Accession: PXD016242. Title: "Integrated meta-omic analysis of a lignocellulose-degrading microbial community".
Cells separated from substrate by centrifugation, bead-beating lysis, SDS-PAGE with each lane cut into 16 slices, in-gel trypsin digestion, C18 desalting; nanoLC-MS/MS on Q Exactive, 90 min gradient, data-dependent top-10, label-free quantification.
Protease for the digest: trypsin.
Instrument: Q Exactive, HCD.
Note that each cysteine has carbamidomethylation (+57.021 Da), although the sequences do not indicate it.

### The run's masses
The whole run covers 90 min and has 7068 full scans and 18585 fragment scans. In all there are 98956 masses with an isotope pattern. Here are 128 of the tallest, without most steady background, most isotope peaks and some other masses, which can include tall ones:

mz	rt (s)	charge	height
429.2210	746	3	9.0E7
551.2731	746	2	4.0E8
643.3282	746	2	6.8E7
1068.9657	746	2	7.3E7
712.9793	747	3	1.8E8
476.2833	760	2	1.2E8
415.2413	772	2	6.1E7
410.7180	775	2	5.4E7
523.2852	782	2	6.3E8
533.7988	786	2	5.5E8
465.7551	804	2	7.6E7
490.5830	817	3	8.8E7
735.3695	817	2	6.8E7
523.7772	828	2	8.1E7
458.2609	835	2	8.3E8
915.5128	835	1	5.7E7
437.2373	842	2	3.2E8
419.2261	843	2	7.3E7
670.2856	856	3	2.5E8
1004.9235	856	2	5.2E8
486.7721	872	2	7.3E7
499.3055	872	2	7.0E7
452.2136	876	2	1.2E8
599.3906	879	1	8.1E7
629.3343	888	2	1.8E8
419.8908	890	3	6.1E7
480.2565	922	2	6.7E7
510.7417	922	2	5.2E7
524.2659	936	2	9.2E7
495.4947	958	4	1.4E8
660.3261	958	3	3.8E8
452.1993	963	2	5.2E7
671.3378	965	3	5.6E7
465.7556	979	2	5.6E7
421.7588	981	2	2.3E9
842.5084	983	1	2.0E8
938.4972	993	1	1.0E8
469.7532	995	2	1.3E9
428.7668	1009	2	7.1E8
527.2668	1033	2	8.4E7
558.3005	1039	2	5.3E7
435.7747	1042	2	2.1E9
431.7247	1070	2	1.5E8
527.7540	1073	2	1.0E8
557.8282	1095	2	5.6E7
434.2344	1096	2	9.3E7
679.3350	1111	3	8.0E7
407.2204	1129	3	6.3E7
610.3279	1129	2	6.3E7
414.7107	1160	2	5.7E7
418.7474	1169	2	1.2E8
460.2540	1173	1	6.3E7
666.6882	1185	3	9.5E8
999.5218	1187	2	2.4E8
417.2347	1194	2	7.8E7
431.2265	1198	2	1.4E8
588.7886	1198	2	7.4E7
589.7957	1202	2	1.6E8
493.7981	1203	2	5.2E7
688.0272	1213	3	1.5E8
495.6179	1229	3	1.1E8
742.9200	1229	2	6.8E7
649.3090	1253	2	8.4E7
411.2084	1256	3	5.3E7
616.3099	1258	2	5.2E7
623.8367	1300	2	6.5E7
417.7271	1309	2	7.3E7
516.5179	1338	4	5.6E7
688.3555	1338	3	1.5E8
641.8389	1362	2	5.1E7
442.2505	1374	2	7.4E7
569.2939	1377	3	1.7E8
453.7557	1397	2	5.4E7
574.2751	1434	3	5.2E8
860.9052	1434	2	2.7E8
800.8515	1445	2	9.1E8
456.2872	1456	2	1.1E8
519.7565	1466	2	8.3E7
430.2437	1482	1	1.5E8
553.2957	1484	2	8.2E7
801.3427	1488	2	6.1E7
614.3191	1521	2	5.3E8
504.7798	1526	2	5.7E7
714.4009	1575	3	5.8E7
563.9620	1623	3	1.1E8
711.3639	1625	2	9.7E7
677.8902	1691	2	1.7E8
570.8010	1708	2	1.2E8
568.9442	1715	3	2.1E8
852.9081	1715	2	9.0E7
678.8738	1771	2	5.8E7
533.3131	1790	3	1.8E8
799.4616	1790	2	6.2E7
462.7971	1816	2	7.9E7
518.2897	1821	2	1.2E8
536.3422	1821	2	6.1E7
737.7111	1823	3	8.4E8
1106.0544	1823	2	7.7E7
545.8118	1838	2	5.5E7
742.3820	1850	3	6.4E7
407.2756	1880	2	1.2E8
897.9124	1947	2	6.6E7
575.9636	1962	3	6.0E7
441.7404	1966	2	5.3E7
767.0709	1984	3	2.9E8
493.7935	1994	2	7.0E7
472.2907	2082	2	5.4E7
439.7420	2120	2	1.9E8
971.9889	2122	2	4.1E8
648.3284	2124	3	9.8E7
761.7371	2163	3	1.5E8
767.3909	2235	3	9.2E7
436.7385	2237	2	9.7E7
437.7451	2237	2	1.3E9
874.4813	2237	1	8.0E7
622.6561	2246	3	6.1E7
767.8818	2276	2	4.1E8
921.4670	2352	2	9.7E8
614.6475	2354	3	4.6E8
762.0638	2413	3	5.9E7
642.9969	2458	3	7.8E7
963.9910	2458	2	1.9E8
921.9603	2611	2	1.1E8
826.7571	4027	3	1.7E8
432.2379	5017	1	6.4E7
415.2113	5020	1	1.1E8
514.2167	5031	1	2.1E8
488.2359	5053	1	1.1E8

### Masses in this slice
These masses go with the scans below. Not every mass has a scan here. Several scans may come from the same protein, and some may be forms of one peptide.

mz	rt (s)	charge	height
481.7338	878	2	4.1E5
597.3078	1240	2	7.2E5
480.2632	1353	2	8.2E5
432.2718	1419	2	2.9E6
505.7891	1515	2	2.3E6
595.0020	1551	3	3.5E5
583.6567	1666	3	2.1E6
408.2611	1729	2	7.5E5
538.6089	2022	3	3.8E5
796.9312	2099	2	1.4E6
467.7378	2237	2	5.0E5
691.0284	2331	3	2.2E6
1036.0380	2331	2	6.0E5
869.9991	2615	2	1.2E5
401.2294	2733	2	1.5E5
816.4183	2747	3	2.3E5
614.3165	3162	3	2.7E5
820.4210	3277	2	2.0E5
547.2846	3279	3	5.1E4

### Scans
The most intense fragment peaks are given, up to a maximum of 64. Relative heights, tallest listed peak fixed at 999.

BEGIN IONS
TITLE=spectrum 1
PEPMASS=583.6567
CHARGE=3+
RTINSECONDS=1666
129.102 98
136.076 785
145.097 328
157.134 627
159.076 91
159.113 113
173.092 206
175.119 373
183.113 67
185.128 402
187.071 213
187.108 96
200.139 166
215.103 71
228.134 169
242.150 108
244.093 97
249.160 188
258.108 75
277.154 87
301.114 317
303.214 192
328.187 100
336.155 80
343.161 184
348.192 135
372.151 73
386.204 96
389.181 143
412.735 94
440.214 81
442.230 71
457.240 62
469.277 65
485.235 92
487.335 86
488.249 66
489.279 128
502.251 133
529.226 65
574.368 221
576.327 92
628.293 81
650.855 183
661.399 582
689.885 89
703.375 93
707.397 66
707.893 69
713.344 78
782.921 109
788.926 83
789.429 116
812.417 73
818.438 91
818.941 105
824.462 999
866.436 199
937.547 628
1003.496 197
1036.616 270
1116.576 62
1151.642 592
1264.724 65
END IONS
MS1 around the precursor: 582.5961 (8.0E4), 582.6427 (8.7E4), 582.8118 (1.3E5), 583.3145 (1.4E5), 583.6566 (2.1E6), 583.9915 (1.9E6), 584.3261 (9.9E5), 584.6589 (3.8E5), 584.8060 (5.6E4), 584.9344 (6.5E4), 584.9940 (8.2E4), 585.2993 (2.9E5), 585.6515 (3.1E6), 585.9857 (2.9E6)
ID: LAGENIDVIYSSALKR
How sure: 0.99
Protein: Phosphoglycerate mutase (Cthe_0707, A3DDB3, Acetivibrio thermocellus)
Marked peaks:
136.076	imm(Y)
157.134	a2
159.076	int. SA
175.119	y1
185.128	b2
187.071	int. GE
187.108	int. DV-CO
200.139	y3-NH3++
215.103	int. DV
228.134	int. NI
242.150	b3
244.093	int. EN
249.160	int. IY-CO
258.108	int. AGE
277.154	int. IY
301.114	int. GEN
303.214	y2
328.187	int. IDV
343.161	int. NID
372.151	int. AGEN
412.735	y7++
442.230	int. NIDV
457.240	a5
469.277	y8++
485.235	b5
487.335	y4
574.368	y5
576.327	y10++
661.399	y6
689.885	y12++
713.344	b7
782.921	y14++
812.417	b8
818.438	y15++
818.941	y15++ isotope
824.462	y7
937.547	y8
1036.616	y9
1151.642	y10
1264.724	y11
Apparently also in the isolation window: TAYIALLHYVDGEKR (3+, m/z 583.65): b2 173.092, b3 336.155, y4 489.279, y6 703.375, y7 866.436, y8 1003.496, y9 1116.576

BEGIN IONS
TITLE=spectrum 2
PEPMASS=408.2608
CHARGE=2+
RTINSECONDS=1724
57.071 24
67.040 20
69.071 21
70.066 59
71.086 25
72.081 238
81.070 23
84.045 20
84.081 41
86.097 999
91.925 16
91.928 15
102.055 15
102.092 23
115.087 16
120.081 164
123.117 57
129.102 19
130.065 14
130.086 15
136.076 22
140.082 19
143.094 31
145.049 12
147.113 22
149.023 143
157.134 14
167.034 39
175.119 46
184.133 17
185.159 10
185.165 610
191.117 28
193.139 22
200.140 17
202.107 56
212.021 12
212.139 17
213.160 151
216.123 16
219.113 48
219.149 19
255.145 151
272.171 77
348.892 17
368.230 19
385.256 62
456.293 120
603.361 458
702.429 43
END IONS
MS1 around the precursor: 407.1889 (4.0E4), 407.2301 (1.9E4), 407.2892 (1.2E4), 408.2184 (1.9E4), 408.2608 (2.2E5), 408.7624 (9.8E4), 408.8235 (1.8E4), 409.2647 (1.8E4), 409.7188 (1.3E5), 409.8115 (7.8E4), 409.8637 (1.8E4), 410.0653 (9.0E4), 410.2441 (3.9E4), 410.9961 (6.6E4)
ID: IVFALPR
How sure: 0.90
Next best: IVFAIPR (confidence 0.05)
Leucine and isoleucine cannot be told apart here.
Protein: Small ribosomal subunit protein uS13 (rpsM, B5Y963, Coprothermobacter proteolyticus)
Marked peaks, taking the likeliest candidate:
70.066	imm(P)
72.081	imm(V)
86.097	imm(L/I)
120.081	imm(F)
175.119	y1
185.165	a2
191.117	int. FA-CO
213.160	b2
219.113	int. FA
255.145	y2-NH3
272.171	y2
368.230	y3-NH3
385.256	y3
456.293	y4
603.361	y5
702.429	y6

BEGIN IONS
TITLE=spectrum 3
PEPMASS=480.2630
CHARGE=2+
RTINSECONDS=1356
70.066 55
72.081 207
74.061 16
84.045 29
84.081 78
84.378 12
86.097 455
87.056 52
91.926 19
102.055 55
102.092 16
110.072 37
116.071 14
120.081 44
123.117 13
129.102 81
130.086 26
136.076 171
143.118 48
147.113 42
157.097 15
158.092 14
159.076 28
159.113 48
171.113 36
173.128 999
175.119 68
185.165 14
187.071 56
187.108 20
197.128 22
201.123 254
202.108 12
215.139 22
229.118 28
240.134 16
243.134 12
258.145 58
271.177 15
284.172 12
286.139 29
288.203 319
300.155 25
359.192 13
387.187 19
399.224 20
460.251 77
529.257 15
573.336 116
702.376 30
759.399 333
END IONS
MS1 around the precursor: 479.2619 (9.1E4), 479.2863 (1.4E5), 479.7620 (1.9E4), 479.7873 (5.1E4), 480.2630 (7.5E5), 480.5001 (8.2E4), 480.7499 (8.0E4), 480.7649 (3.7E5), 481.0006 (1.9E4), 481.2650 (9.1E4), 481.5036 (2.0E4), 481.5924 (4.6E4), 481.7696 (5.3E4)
ID: SLGELGDLR
How sure: 0.99
Protein: HEAT repeat domain-containing protein (HA285_03595, A0A7J4MVB2, Methanothermobacter thermautotrophicus)
Marked peaks:
84.045	imm(E-H2O)
86.097	imm(L/I)
102.055	imm(E)
143.118	int. LG-CO
158.092	y1-NH3
159.076	int. GE-CO
171.113	int. LG
173.128	a2
175.119	y1
187.071	int. GE
201.123	b2
215.139	int. EL-CO
229.118	int. DL
240.134	b3-H2O
243.134	int. EL
258.145	b3
271.177	y2-NH3
286.139	int. LGD
288.203	y2
300.155	int. LGE
359.192	a4
387.187	b4
399.224	int. LGDL
460.251	y4
573.336	y5
702.376	y6
759.399	y7

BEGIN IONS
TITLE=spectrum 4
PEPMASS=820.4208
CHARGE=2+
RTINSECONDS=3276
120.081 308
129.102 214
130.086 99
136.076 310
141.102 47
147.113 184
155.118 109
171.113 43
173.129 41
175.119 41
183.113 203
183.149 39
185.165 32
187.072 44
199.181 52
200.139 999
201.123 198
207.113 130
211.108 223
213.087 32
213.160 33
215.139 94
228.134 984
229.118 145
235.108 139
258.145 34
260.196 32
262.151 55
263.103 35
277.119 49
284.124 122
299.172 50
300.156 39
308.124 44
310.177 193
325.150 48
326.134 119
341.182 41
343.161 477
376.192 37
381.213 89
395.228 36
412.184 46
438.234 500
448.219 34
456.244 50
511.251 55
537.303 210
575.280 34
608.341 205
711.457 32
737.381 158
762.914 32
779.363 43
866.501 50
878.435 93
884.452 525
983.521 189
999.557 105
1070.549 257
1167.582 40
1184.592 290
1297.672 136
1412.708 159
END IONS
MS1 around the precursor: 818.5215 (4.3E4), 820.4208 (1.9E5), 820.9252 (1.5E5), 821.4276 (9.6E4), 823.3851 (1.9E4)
ID: NLDLNSVFEAVGAYK
How sure: 0.99
Protein: Dihydroxy-acid dehydratase (ilvD, A3DIY3, Acetivibrio thermocellus)
Marked peaks:
120.081	imm(F)
129.102	y1-H2O
130.086	y1-NH3
136.076	imm(Y)
147.113	y1
171.113	int. AV
200.139	a2
201.123	int. LD-CO
207.113	int. AY-CO
211.108	b2-NH3
228.134	b2
229.118	int. LD
235.108	int. AY
277.119	int. FE
299.172	int. AVGA
300.156	int. EAV
310.177	y2
325.150	b3-H2O
326.134	b3-NH3
343.161	b3
381.213	y3
438.234	y4
448.219	int. NSVF
456.244	b4
537.303	y5
608.341	y6
737.381	y7
884.452	y8
983.521	y9
1070.549	y10
1184.592	y11
1297.672	y12
1412.708	y13

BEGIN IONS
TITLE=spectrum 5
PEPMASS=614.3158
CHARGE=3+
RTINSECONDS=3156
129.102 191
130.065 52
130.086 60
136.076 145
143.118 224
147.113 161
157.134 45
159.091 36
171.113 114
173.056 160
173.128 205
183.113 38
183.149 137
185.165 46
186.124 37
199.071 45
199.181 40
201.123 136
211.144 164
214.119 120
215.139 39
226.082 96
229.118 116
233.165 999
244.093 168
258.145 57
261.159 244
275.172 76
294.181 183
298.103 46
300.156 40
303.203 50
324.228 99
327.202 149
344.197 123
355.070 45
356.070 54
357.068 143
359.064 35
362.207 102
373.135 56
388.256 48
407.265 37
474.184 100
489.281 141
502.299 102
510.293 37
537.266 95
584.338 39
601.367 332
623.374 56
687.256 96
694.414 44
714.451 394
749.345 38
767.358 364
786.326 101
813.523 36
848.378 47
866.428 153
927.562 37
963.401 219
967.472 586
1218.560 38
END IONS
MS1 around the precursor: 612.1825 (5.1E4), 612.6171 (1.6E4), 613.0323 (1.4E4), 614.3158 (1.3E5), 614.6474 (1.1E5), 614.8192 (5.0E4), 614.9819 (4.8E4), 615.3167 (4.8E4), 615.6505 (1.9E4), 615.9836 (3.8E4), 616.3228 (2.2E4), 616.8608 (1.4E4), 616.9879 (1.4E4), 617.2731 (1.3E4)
ID: AVEPLIAALDDEDWGVK
How sure: 0.99
Protein: HEAT repeat domain-containing protein (HA285_03595, A0A7J4MVB2, Methanothermobacter thermautotrophicus)
Marked peaks:
129.102	y1-H2O
130.086	y1-NH3
143.118	a2
147.113	y1
159.091	imm(W)
171.113	b2
300.156	b3
303.203	y3
489.281	y4
510.293	b5
623.374	b6
694.414	b7
848.378	y7
963.401	y8
1218.560	y11

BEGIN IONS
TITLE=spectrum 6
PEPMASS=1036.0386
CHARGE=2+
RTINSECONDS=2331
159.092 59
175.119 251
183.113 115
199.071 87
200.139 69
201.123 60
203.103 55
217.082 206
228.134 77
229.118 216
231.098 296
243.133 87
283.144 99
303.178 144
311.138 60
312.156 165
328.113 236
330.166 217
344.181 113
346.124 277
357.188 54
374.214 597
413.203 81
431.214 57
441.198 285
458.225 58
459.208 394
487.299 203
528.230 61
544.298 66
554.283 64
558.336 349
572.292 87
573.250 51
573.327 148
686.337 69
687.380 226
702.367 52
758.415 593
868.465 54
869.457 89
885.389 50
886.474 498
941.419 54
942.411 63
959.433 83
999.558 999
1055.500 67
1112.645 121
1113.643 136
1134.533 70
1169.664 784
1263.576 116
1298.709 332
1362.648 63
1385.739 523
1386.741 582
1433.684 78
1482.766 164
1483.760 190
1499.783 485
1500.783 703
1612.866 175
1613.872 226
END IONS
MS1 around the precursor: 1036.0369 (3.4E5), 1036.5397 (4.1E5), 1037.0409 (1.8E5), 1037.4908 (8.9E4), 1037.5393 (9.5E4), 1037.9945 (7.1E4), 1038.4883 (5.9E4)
ID: IDTELNSEGILQAEAIAQR
How sure: 0.99
Protein: Phosphoglycerate mutase (Cthe_0707, A3DDB3, Acetivibrio thermocellus)
Marked peaks:
175.119	y1
199.071	int. DT-H2O
200.139	int. LN-CO
201.123	a2
203.103	int. TE-CO
217.082	int. DT
228.134	int. LN
229.118	b2
231.098	int. TE
243.133	int. EL
303.178	y2
312.156	b3-H2O
328.113	int. DTE-H2O
330.166	b3
344.181	int. TEL
346.124	int. DTE
357.188	y3-NH3
374.214	y3
431.214	a4
441.198	b4-H2O
458.225	int. TELN
459.208	b4
487.299	y4
544.298	a5
554.283	b5-H2O
558.336	y5
572.292	b5
686.337	b6
687.380	y6
758.415	y7
868.465	y8-H2O
885.389	b8-NH3
886.474	y8
941.419	b9-H2O
942.411	b9-NH3
959.433	b9
999.558	y9
1112.645	y10
1113.643	y10 isotope
1169.664	y11
1298.709	y12
1385.739	y13
1386.741	y13 isotope
1482.766	y14-NH3
1483.760	y14-NH3 isotope
1499.783	y14
1500.783	y14 isotope
1612.866	y15
1613.872	y15 isotope

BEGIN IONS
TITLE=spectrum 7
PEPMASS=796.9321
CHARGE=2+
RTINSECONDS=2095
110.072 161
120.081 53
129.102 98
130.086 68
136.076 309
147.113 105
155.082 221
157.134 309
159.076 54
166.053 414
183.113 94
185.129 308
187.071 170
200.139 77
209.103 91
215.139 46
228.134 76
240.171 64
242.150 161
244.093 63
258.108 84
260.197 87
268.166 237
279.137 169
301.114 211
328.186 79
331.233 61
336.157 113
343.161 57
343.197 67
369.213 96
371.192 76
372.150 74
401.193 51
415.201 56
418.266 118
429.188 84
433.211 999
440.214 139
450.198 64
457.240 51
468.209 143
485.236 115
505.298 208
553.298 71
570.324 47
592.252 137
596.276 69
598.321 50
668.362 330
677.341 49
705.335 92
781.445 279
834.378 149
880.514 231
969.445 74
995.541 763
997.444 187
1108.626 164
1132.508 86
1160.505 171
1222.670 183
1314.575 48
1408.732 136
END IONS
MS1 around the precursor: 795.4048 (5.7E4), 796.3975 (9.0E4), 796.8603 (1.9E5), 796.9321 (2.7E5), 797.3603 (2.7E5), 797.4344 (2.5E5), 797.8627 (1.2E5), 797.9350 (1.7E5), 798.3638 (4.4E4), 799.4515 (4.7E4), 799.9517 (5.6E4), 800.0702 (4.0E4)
Compared with scan 1, the neutral mass is about 156.10 Da lighter. The peaks in common include that scan's b2, b3 and b5. Moved by the same mass: scan 1's y2 to 147.113 (y1 here), y4 to 331.233 (y3 here), y5 to 418.266 (y4 here), y6 to 505.298 (y5 here), y7 to 668.362 (y6 here).
ID: LAGENIDVIYSSALK
How sure: 0.99
Protein: Phosphoglycerate mutase (Cthe_0707, A3DDB3, Acetivibrio thermocellus)
Marked peaks:
129.102	y1-H2O
130.086	y1-NH3
136.076	imm(Y)
147.113	y1
157.134	a2
159.076	int. SA
185.129	b2
187.071	int. GE
200.139	int. NI-CO
228.134	int. NI
242.150	b3
244.093	int. EN
258.108	int. AGE
260.197	y2
301.114	int. GEN
328.186	int. IDV
331.233	y3
343.161	int. NID
343.197	a4
371.192	b4
372.150	int. AGEN
418.266	y4
457.240	a5
468.209	b5-NH3
485.236	b5
505.298	y5
570.324	a6
598.321	b6
668.362	y6
781.445	y7
880.514	y8
995.541	y9
1108.626	y10
1222.670	y11
1408.732	y13

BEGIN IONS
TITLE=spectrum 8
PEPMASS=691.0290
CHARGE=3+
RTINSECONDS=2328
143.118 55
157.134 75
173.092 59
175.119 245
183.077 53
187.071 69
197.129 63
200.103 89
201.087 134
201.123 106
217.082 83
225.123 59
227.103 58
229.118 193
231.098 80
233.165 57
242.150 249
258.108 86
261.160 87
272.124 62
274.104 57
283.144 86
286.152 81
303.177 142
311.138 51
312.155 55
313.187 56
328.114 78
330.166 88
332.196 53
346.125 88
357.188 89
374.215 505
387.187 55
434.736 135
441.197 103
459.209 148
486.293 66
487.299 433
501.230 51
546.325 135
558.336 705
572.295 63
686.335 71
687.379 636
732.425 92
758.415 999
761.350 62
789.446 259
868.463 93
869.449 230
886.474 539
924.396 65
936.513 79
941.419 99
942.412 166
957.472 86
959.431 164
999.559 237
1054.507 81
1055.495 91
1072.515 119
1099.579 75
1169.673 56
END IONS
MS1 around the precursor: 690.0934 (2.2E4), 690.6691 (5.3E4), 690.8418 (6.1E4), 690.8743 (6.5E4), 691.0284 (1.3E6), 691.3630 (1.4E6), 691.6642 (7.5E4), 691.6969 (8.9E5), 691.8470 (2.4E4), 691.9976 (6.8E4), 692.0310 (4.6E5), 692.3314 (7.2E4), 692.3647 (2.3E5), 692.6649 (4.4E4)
Same neutral mass as scan 6, in a different charge state and at about the same time. The peaks in common include scan 6's y3, y4, y5, y6, y7, y8, y9 and y11.
ID: IDTELNSEGILQAEAIAQR
How sure: 0.99
Protein: Phosphoglycerate mutase (Cthe_0707, A3DDB3, Acetivibrio thermocellus)
Marked peaks:
173.092	int. AE-CO
175.119	y1
183.077	int. AE-H2O
187.071	int. EG
200.103	int. QA
201.087	int. AE
201.123	a2
217.082	int. DT
229.118	b2
231.098	int. TE
242.150	int. LQ
272.124	int. AEA
274.104	int. SEG
286.152	y2-NH3
303.177	y2
312.155	b3-H2O
313.187	int. LQA
328.114	int. DTE-H2O
330.166	b3
346.125	int. DTE
357.188	y3-NH3
374.215	y3
387.187	int. SEGI
434.736	y8-H2O++
441.197	b4-H2O
459.209	b4
487.299	y4
558.336	y5
572.295	b5
686.335	b6
687.379	y6
758.415	y7
868.463	y8-H2O
869.449	y8-NH3
886.474	y8
941.419	b9-H2O
942.412	b9-NH3
959.431	b9
999.559	y9
1054.507	b10-H2O
1055.495	b10-NH3
1072.515	b10
1169.673	y11

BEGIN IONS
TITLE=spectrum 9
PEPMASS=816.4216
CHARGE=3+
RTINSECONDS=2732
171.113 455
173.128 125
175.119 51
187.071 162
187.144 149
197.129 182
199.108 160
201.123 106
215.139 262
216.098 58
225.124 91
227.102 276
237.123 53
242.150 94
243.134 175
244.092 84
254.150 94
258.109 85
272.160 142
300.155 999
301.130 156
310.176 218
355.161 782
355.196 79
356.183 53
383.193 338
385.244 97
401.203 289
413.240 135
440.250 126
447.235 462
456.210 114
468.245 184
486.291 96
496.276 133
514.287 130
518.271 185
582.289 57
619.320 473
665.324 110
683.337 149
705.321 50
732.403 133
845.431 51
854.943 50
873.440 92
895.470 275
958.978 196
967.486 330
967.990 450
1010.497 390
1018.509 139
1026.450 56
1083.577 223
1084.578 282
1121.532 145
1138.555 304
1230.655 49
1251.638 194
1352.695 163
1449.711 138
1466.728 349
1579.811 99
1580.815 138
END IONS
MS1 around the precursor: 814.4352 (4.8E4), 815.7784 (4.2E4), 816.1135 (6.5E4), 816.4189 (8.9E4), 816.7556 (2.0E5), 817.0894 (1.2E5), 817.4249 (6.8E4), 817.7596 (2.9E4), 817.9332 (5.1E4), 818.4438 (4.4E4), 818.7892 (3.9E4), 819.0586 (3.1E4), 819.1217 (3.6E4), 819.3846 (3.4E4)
ID: LGELTPEQINTLQDYITAHYK
How sure: 0.99
Protein: Small ribosomal subunit protein uS13 (rpsM, B5Y963, Coprothermobacter proteolyticus)
Marked peaks:
171.113	b2
187.071	int. GE
187.144	int. LT-CO
197.129	int. LT-H2O
199.108	int. TP
215.139	int. LT
216.098	int. NT
225.124	int. EL-H2O
227.102	int. PE
242.150	int. QI
243.134	int. EL
244.092	int. QD
258.109	int. EQ
272.160	a3
300.155	b3
301.130	int. HY
310.176	y2
355.161	int. PEQ
385.244	a4
401.203	int. GELT
413.240	b4
447.235	y3
456.210	int. TPEQ
468.245	int. PEQI
486.291	a5
496.276	b5-H2O
514.287	b5
518.271	y4
582.289	int. PEQIN
619.320	y5
683.337	int. PEQINT
732.403	y6
845.431	y14-H2O++
895.470	y7
958.978	y16-NH3++
967.486	y16++
967.990	y16++ isotope
1010.497	y8
1121.532	y9-NH3
1138.555	y9
1251.638	y10
1352.695	y11
1449.711	y12-NH3
1466.728	y12
1579.811	y13
1580.815	y13 isotope

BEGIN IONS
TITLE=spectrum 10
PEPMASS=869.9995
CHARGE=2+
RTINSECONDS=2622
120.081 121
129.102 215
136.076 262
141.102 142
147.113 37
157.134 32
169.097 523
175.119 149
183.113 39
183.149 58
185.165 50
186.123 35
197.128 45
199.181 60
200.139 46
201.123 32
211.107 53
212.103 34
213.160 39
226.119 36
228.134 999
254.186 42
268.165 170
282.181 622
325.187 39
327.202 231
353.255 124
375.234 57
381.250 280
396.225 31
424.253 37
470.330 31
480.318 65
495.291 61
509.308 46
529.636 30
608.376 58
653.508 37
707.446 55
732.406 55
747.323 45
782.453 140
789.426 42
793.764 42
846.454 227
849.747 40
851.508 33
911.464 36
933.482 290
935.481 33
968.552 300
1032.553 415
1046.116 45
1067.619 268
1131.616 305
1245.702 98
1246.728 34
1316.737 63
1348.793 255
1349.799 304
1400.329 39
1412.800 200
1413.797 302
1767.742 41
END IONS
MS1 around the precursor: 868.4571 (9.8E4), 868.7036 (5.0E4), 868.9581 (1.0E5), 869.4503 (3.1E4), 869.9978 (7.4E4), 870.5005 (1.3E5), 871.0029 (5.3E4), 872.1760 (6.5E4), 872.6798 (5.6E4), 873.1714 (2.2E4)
ID: INVPAIVVSGGPM[Oxidation]LSLR
How sure: 0.99
Protein: Dihydroxy-acid dehydratase (ilvD, A3DIY3, Acetivibrio thermocellus)
Marked peaks:
175.119	y1
200.139	a2
211.107	b2-NH3
212.103	int. GGP
228.134	b2
268.165	int. VPA
282.181	int. PAI
327.202	b3
375.234	y3
381.250	int. VPAI
424.253	b4
480.318	int. PAIVV
495.291	b5
608.376	b6
707.446	b7
732.406	y6
782.453	y8-CH4SO
789.426	y7
846.454	y8
933.482	y9
968.552	y10-CH4SO
1032.553	y10
1067.619	y11-CH4SO
1131.616	y11
1348.793	y14-CH4SO
1349.799	y14-CH4SO isotope
1412.800	y14
1413.797	y14 isotope

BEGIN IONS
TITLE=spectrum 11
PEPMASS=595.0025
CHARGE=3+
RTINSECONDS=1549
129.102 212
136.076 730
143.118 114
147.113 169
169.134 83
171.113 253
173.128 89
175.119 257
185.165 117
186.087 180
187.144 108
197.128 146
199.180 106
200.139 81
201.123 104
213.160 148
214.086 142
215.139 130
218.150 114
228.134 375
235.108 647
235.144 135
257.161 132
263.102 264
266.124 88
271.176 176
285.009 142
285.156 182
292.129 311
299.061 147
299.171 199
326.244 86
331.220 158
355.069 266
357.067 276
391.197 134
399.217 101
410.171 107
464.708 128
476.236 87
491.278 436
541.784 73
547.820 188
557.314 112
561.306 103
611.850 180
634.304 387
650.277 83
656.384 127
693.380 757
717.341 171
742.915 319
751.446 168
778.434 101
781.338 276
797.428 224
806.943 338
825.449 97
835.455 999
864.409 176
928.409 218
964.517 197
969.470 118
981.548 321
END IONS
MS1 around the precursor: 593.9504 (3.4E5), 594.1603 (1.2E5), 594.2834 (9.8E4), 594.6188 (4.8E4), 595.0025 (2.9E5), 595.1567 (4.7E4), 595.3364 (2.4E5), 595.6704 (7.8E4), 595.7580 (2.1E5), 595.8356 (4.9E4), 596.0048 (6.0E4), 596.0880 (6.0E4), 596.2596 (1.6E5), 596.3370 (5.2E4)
ID: IGGAVYQIPVEVPERR
How sure: 0.99
Protein: Small ribosomal subunit protein uS7 (rpsG, B5Y991, Coprothermobacter proteolyticus)
Marked peaks:
136.076	imm(Y)
143.118	a2
169.134	int. PV-CO
171.113	b2
175.119	y1
186.087	int. GGA
197.128	int. PV
200.139	a3
228.134	b3
271.176	a4
285.156	int. GGAV
292.129	int. YQ
299.171	b4
331.220	y2
391.197	int. VYQ
491.278	y8++
547.820	y9++
557.314	y4
561.306	b6
611.850	y10++
656.384	y5
693.380	y11++
742.915	y12++
778.434	y13++
806.943	y14++
835.455	y15++
964.517	y8-NH3
981.548	y8
Apparently also in the isolation window: DFFM[Oxidation]SAEEAK (2+, m/z 595.76): y1 147.113, y2 218.150, b2 263.102, b3 410.171, y4 476.236, y6 634.304, y7 781.338, y8 928.409

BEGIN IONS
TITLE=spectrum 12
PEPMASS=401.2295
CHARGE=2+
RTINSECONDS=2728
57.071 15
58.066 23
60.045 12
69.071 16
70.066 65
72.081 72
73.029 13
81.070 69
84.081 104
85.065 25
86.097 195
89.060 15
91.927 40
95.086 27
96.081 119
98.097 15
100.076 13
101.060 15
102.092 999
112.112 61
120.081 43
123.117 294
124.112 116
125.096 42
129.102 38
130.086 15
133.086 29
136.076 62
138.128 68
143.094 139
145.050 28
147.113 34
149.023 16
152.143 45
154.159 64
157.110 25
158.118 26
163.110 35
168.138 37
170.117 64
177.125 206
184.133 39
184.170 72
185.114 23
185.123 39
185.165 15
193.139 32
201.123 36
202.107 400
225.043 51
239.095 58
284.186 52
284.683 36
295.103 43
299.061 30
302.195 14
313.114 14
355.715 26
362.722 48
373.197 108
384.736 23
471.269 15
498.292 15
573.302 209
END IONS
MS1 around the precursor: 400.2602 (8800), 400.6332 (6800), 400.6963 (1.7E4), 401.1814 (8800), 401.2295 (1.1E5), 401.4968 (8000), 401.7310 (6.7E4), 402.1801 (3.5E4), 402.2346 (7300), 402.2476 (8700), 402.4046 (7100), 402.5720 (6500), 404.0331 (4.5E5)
ID: unknown

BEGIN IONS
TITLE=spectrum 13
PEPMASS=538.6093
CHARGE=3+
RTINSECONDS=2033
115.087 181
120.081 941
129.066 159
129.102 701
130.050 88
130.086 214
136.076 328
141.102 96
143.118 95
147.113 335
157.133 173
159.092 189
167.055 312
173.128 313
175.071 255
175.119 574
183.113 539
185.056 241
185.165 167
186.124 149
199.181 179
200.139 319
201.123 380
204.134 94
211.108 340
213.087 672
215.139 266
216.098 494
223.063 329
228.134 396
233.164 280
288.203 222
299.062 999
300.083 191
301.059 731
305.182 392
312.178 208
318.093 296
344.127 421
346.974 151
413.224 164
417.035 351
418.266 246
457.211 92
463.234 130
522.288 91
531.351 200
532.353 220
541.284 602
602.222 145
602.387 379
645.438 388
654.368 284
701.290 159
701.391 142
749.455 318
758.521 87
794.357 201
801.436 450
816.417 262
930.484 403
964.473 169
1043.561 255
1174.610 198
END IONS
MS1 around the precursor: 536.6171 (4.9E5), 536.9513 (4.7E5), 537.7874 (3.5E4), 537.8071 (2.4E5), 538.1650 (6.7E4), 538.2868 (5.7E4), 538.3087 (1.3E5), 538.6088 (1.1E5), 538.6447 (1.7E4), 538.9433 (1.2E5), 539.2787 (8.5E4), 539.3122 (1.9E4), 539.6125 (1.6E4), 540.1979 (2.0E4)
ID: LNPDMLEFIQTHR
How sure: 0.99
Protein: Flavodoxin domain-containing protein (COPRO5265_1168, B5Y9M9, Coprothermobacter proteolyticus)
Marked peaks:
120.081	imm(F)
175.119	y1
200.139	a2
211.108	b2-NH3
228.134	b2
312.178	y2
344.127	int. PDM
413.224	y3
457.211	int. PDML
522.288	y8++
541.284	y4
654.368	y5
801.436	y6
930.484	y7
1043.561	y8
1174.610	y9

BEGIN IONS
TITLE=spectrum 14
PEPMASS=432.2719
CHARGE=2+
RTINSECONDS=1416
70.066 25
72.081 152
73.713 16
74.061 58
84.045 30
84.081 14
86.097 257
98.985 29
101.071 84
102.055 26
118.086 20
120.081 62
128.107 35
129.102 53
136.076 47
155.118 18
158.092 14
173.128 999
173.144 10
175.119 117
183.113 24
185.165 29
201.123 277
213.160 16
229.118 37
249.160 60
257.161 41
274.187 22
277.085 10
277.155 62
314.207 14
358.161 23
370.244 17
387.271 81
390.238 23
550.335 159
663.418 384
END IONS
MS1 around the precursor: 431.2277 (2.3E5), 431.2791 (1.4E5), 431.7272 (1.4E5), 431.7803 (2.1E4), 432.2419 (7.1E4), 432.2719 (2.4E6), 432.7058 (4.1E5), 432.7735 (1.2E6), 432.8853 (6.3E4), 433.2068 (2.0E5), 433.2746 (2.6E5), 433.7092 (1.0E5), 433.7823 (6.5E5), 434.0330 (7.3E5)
ID: TVLYLVR
How sure: 0.99
Protein: Phosphoglycerate mutase (Cthe_0707, A3DDB3, Acetivibrio thermocellus)
Marked peaks:
72.081	imm(V)
74.061	a1
86.097	imm(L/I)
136.076	imm(Y)
158.092	y1-NH3
173.128	a2
175.119	y1
183.113	b2-H2O
185.165	int. VL-CO
201.123	b2
213.160	int. VL
249.160	int. LY-CO
257.161	y2-NH3
274.187	y2
277.155	int. LY
314.207	b3
370.244	y3-NH3
387.271	y3
390.238	int. LYL
550.335	y4
663.418	y5

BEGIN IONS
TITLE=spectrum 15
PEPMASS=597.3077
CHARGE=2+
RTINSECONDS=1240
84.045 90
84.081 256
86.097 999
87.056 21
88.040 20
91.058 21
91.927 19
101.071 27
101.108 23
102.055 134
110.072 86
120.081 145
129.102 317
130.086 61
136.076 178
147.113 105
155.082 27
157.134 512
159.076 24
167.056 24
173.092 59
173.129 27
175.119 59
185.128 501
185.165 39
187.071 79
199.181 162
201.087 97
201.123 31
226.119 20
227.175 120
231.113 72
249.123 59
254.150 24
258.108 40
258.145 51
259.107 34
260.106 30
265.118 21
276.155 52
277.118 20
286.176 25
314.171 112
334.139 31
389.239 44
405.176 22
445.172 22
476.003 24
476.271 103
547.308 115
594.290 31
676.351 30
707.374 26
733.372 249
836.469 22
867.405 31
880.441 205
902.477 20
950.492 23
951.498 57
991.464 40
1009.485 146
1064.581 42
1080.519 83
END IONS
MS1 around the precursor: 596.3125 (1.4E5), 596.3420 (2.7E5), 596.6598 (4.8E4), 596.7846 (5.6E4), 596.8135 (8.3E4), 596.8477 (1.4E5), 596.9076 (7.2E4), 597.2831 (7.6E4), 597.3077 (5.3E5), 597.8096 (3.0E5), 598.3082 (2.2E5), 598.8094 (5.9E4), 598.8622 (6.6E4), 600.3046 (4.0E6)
ID: LAEFGEASLEK
How sure: 0.99
Protein: HEAT repeat domain-containing protein (HA285_03595, A0A7J4MVB2, Methanothermobacter thermautotrophicus)
Marked peaks:
84.045	imm(E-H2O)
84.081	imm(K-NH3)
86.097	imm(L/I)
101.108	imm(K)
102.055	imm(E)
120.081	imm(F)
129.102	y1-H2O
130.086	y1-NH3
147.113	y1
157.134	a2
159.076	int. AS
173.092	int. AE-CO
173.129	int. SL-CO
185.128	b2
187.071	int. GE
201.087	int. AE
201.123	int. SL
249.123	int. EF-CO
258.108	int. GEA
258.145	y2-H2O
259.107	int. EF-H2O
276.155	y2
277.118	int. EF
286.176	a3
314.171	b3
334.139	int. EFG
389.239	y3
405.176	int. AEFG
476.271	y4
547.308	y5
676.351	y6
733.372	y7
880.441	y8
991.464	y9-H2O
1009.485	y9
1080.519	y10

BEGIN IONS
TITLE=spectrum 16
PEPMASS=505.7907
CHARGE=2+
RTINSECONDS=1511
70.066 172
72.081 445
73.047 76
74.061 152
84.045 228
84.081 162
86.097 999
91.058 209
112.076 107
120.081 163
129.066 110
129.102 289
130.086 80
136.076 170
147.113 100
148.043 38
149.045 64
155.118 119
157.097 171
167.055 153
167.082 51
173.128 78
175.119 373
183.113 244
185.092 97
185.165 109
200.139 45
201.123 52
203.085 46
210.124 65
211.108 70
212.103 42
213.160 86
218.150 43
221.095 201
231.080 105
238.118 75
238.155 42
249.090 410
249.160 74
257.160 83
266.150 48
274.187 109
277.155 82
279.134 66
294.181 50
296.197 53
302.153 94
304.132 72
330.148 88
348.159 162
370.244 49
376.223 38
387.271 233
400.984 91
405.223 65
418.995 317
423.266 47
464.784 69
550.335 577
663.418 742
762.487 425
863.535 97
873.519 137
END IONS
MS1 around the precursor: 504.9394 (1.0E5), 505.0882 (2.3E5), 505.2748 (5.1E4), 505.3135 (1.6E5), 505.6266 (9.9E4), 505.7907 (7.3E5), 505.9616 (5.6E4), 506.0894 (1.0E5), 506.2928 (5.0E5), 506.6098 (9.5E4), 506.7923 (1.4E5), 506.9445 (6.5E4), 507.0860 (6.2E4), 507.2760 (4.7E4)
Relative to scan 14, this peptide measures about 147.04 Da heavier. Recurring here: scan 14's y1, y2, y3, y4 and y5. Moved by the same mass: scan 14's b2 to 348.159 (b3 here).
ID: M[Oxidation]TVLYLVR
How sure: 0.99
Protein: Phosphoglycerate mutase (Cthe_0707, A3DDB3, Acetivibrio thermocellus)
Marked peaks:
72.081	imm(V)
74.061	imm(T)
86.097	imm(L/I)
136.076	imm(Y)
173.128	int. TV-CO
175.119	y1
183.113	int. TV-H2O
185.092	b2-CH4SO
185.165	int. VL-CO
201.123	int. TV
213.160	int. VL
221.095	a2
231.080	b2-H2O
249.090	b2
249.160	int. LY-CO
257.160	y2-NH3
274.187	y2
277.155	int. LY
330.148	b3-H2O
348.159	b3
370.244	y3-NH3
376.223	int. VLY
387.271	y3
423.266	y7-H2O++
550.335	y4
663.418	y5
762.487	y6
863.535	y7

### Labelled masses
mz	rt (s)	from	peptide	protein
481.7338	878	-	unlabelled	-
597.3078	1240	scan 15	LAEFGEASLEK	HEAT repeat domain-containing protein (A0A7J4MVB2)
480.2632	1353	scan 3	SLGELGDLR	HEAT repeat domain-containing protein (A0A7J4MVB2)
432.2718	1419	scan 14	TVLYLVR	Phosphoglycerate mutase (A3DDB3)
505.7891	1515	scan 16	M[Oxidation]TVLYLVR	Phosphoglycerate mutase (A3DDB3)
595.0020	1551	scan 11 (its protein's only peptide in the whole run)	IGGAVYQIPVEVPERR	rpsG (rests on one peptide)
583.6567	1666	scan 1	LAGENIDVIYSSALKR	Phosphoglycerate mutase (A3DDB3)
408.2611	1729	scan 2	IVFALPR	rpsM
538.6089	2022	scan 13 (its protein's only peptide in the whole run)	LNPDMLEFIQTHR	Flavodoxin domain-containing protein (B5Y9M9) (rests on one peptide)
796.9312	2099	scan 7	LAGENIDVIYSSALK	Phosphoglycerate mutase (A3DDB3)
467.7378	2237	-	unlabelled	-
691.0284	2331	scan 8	IDTELNSEGILQAEAIAQR	Phosphoglycerate mutase (A3DDB3)
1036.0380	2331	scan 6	IDTELNSEGILQAEAIAQR	Phosphoglycerate mutase (A3DDB3)
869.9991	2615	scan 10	INVPAIVVSGGPM[Oxidation]LSLR	ilvD
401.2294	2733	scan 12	unlabelled	-
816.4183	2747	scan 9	LGELTPEQINTLQDYITAHYK	rpsM
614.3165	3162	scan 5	AVEPLIAALDDEDWGVK	HEAT repeat domain-containing protein (A0A7J4MVB2)
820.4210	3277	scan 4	NLDLNSVFEAVGAYK	ilvD
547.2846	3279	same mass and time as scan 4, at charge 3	NLDLNSVFEAVGAYK	ilvD

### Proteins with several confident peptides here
- Scans 1, 6, 7, 8, 14 and 16: 5 peptides of Phosphoglycerate mutase (Cthe_0707, A3DDB3, Acetivibrio thermocellus). These scans cover residues 1-8 and 24-58 of its 209 residues.
- Scans 2 and 9: 2 peptides of Small ribosomal subunit protein uS13 (rpsM, B5Y963, Coprothermobacter proteolyticus). These scans cover residues 15-21 and 45-65 of its 124 residues.
- Scans 3, 5 and 15: 3 peptides of HEAT repeat domain-containing protein (HA285_03595, A0A7J4MVB2, Methanothermobacter thermautotrophicus). These scans cover residues 53-63 and 113-138 of its 183 residues.
- Scans 4 and 10: 2 peptides of Dihydroxy-acid dehydratase (ilvD, A3DIY3, Acetivibrio thermocellus). These scans cover residues 133-149 and 154-168 of its 554 residues.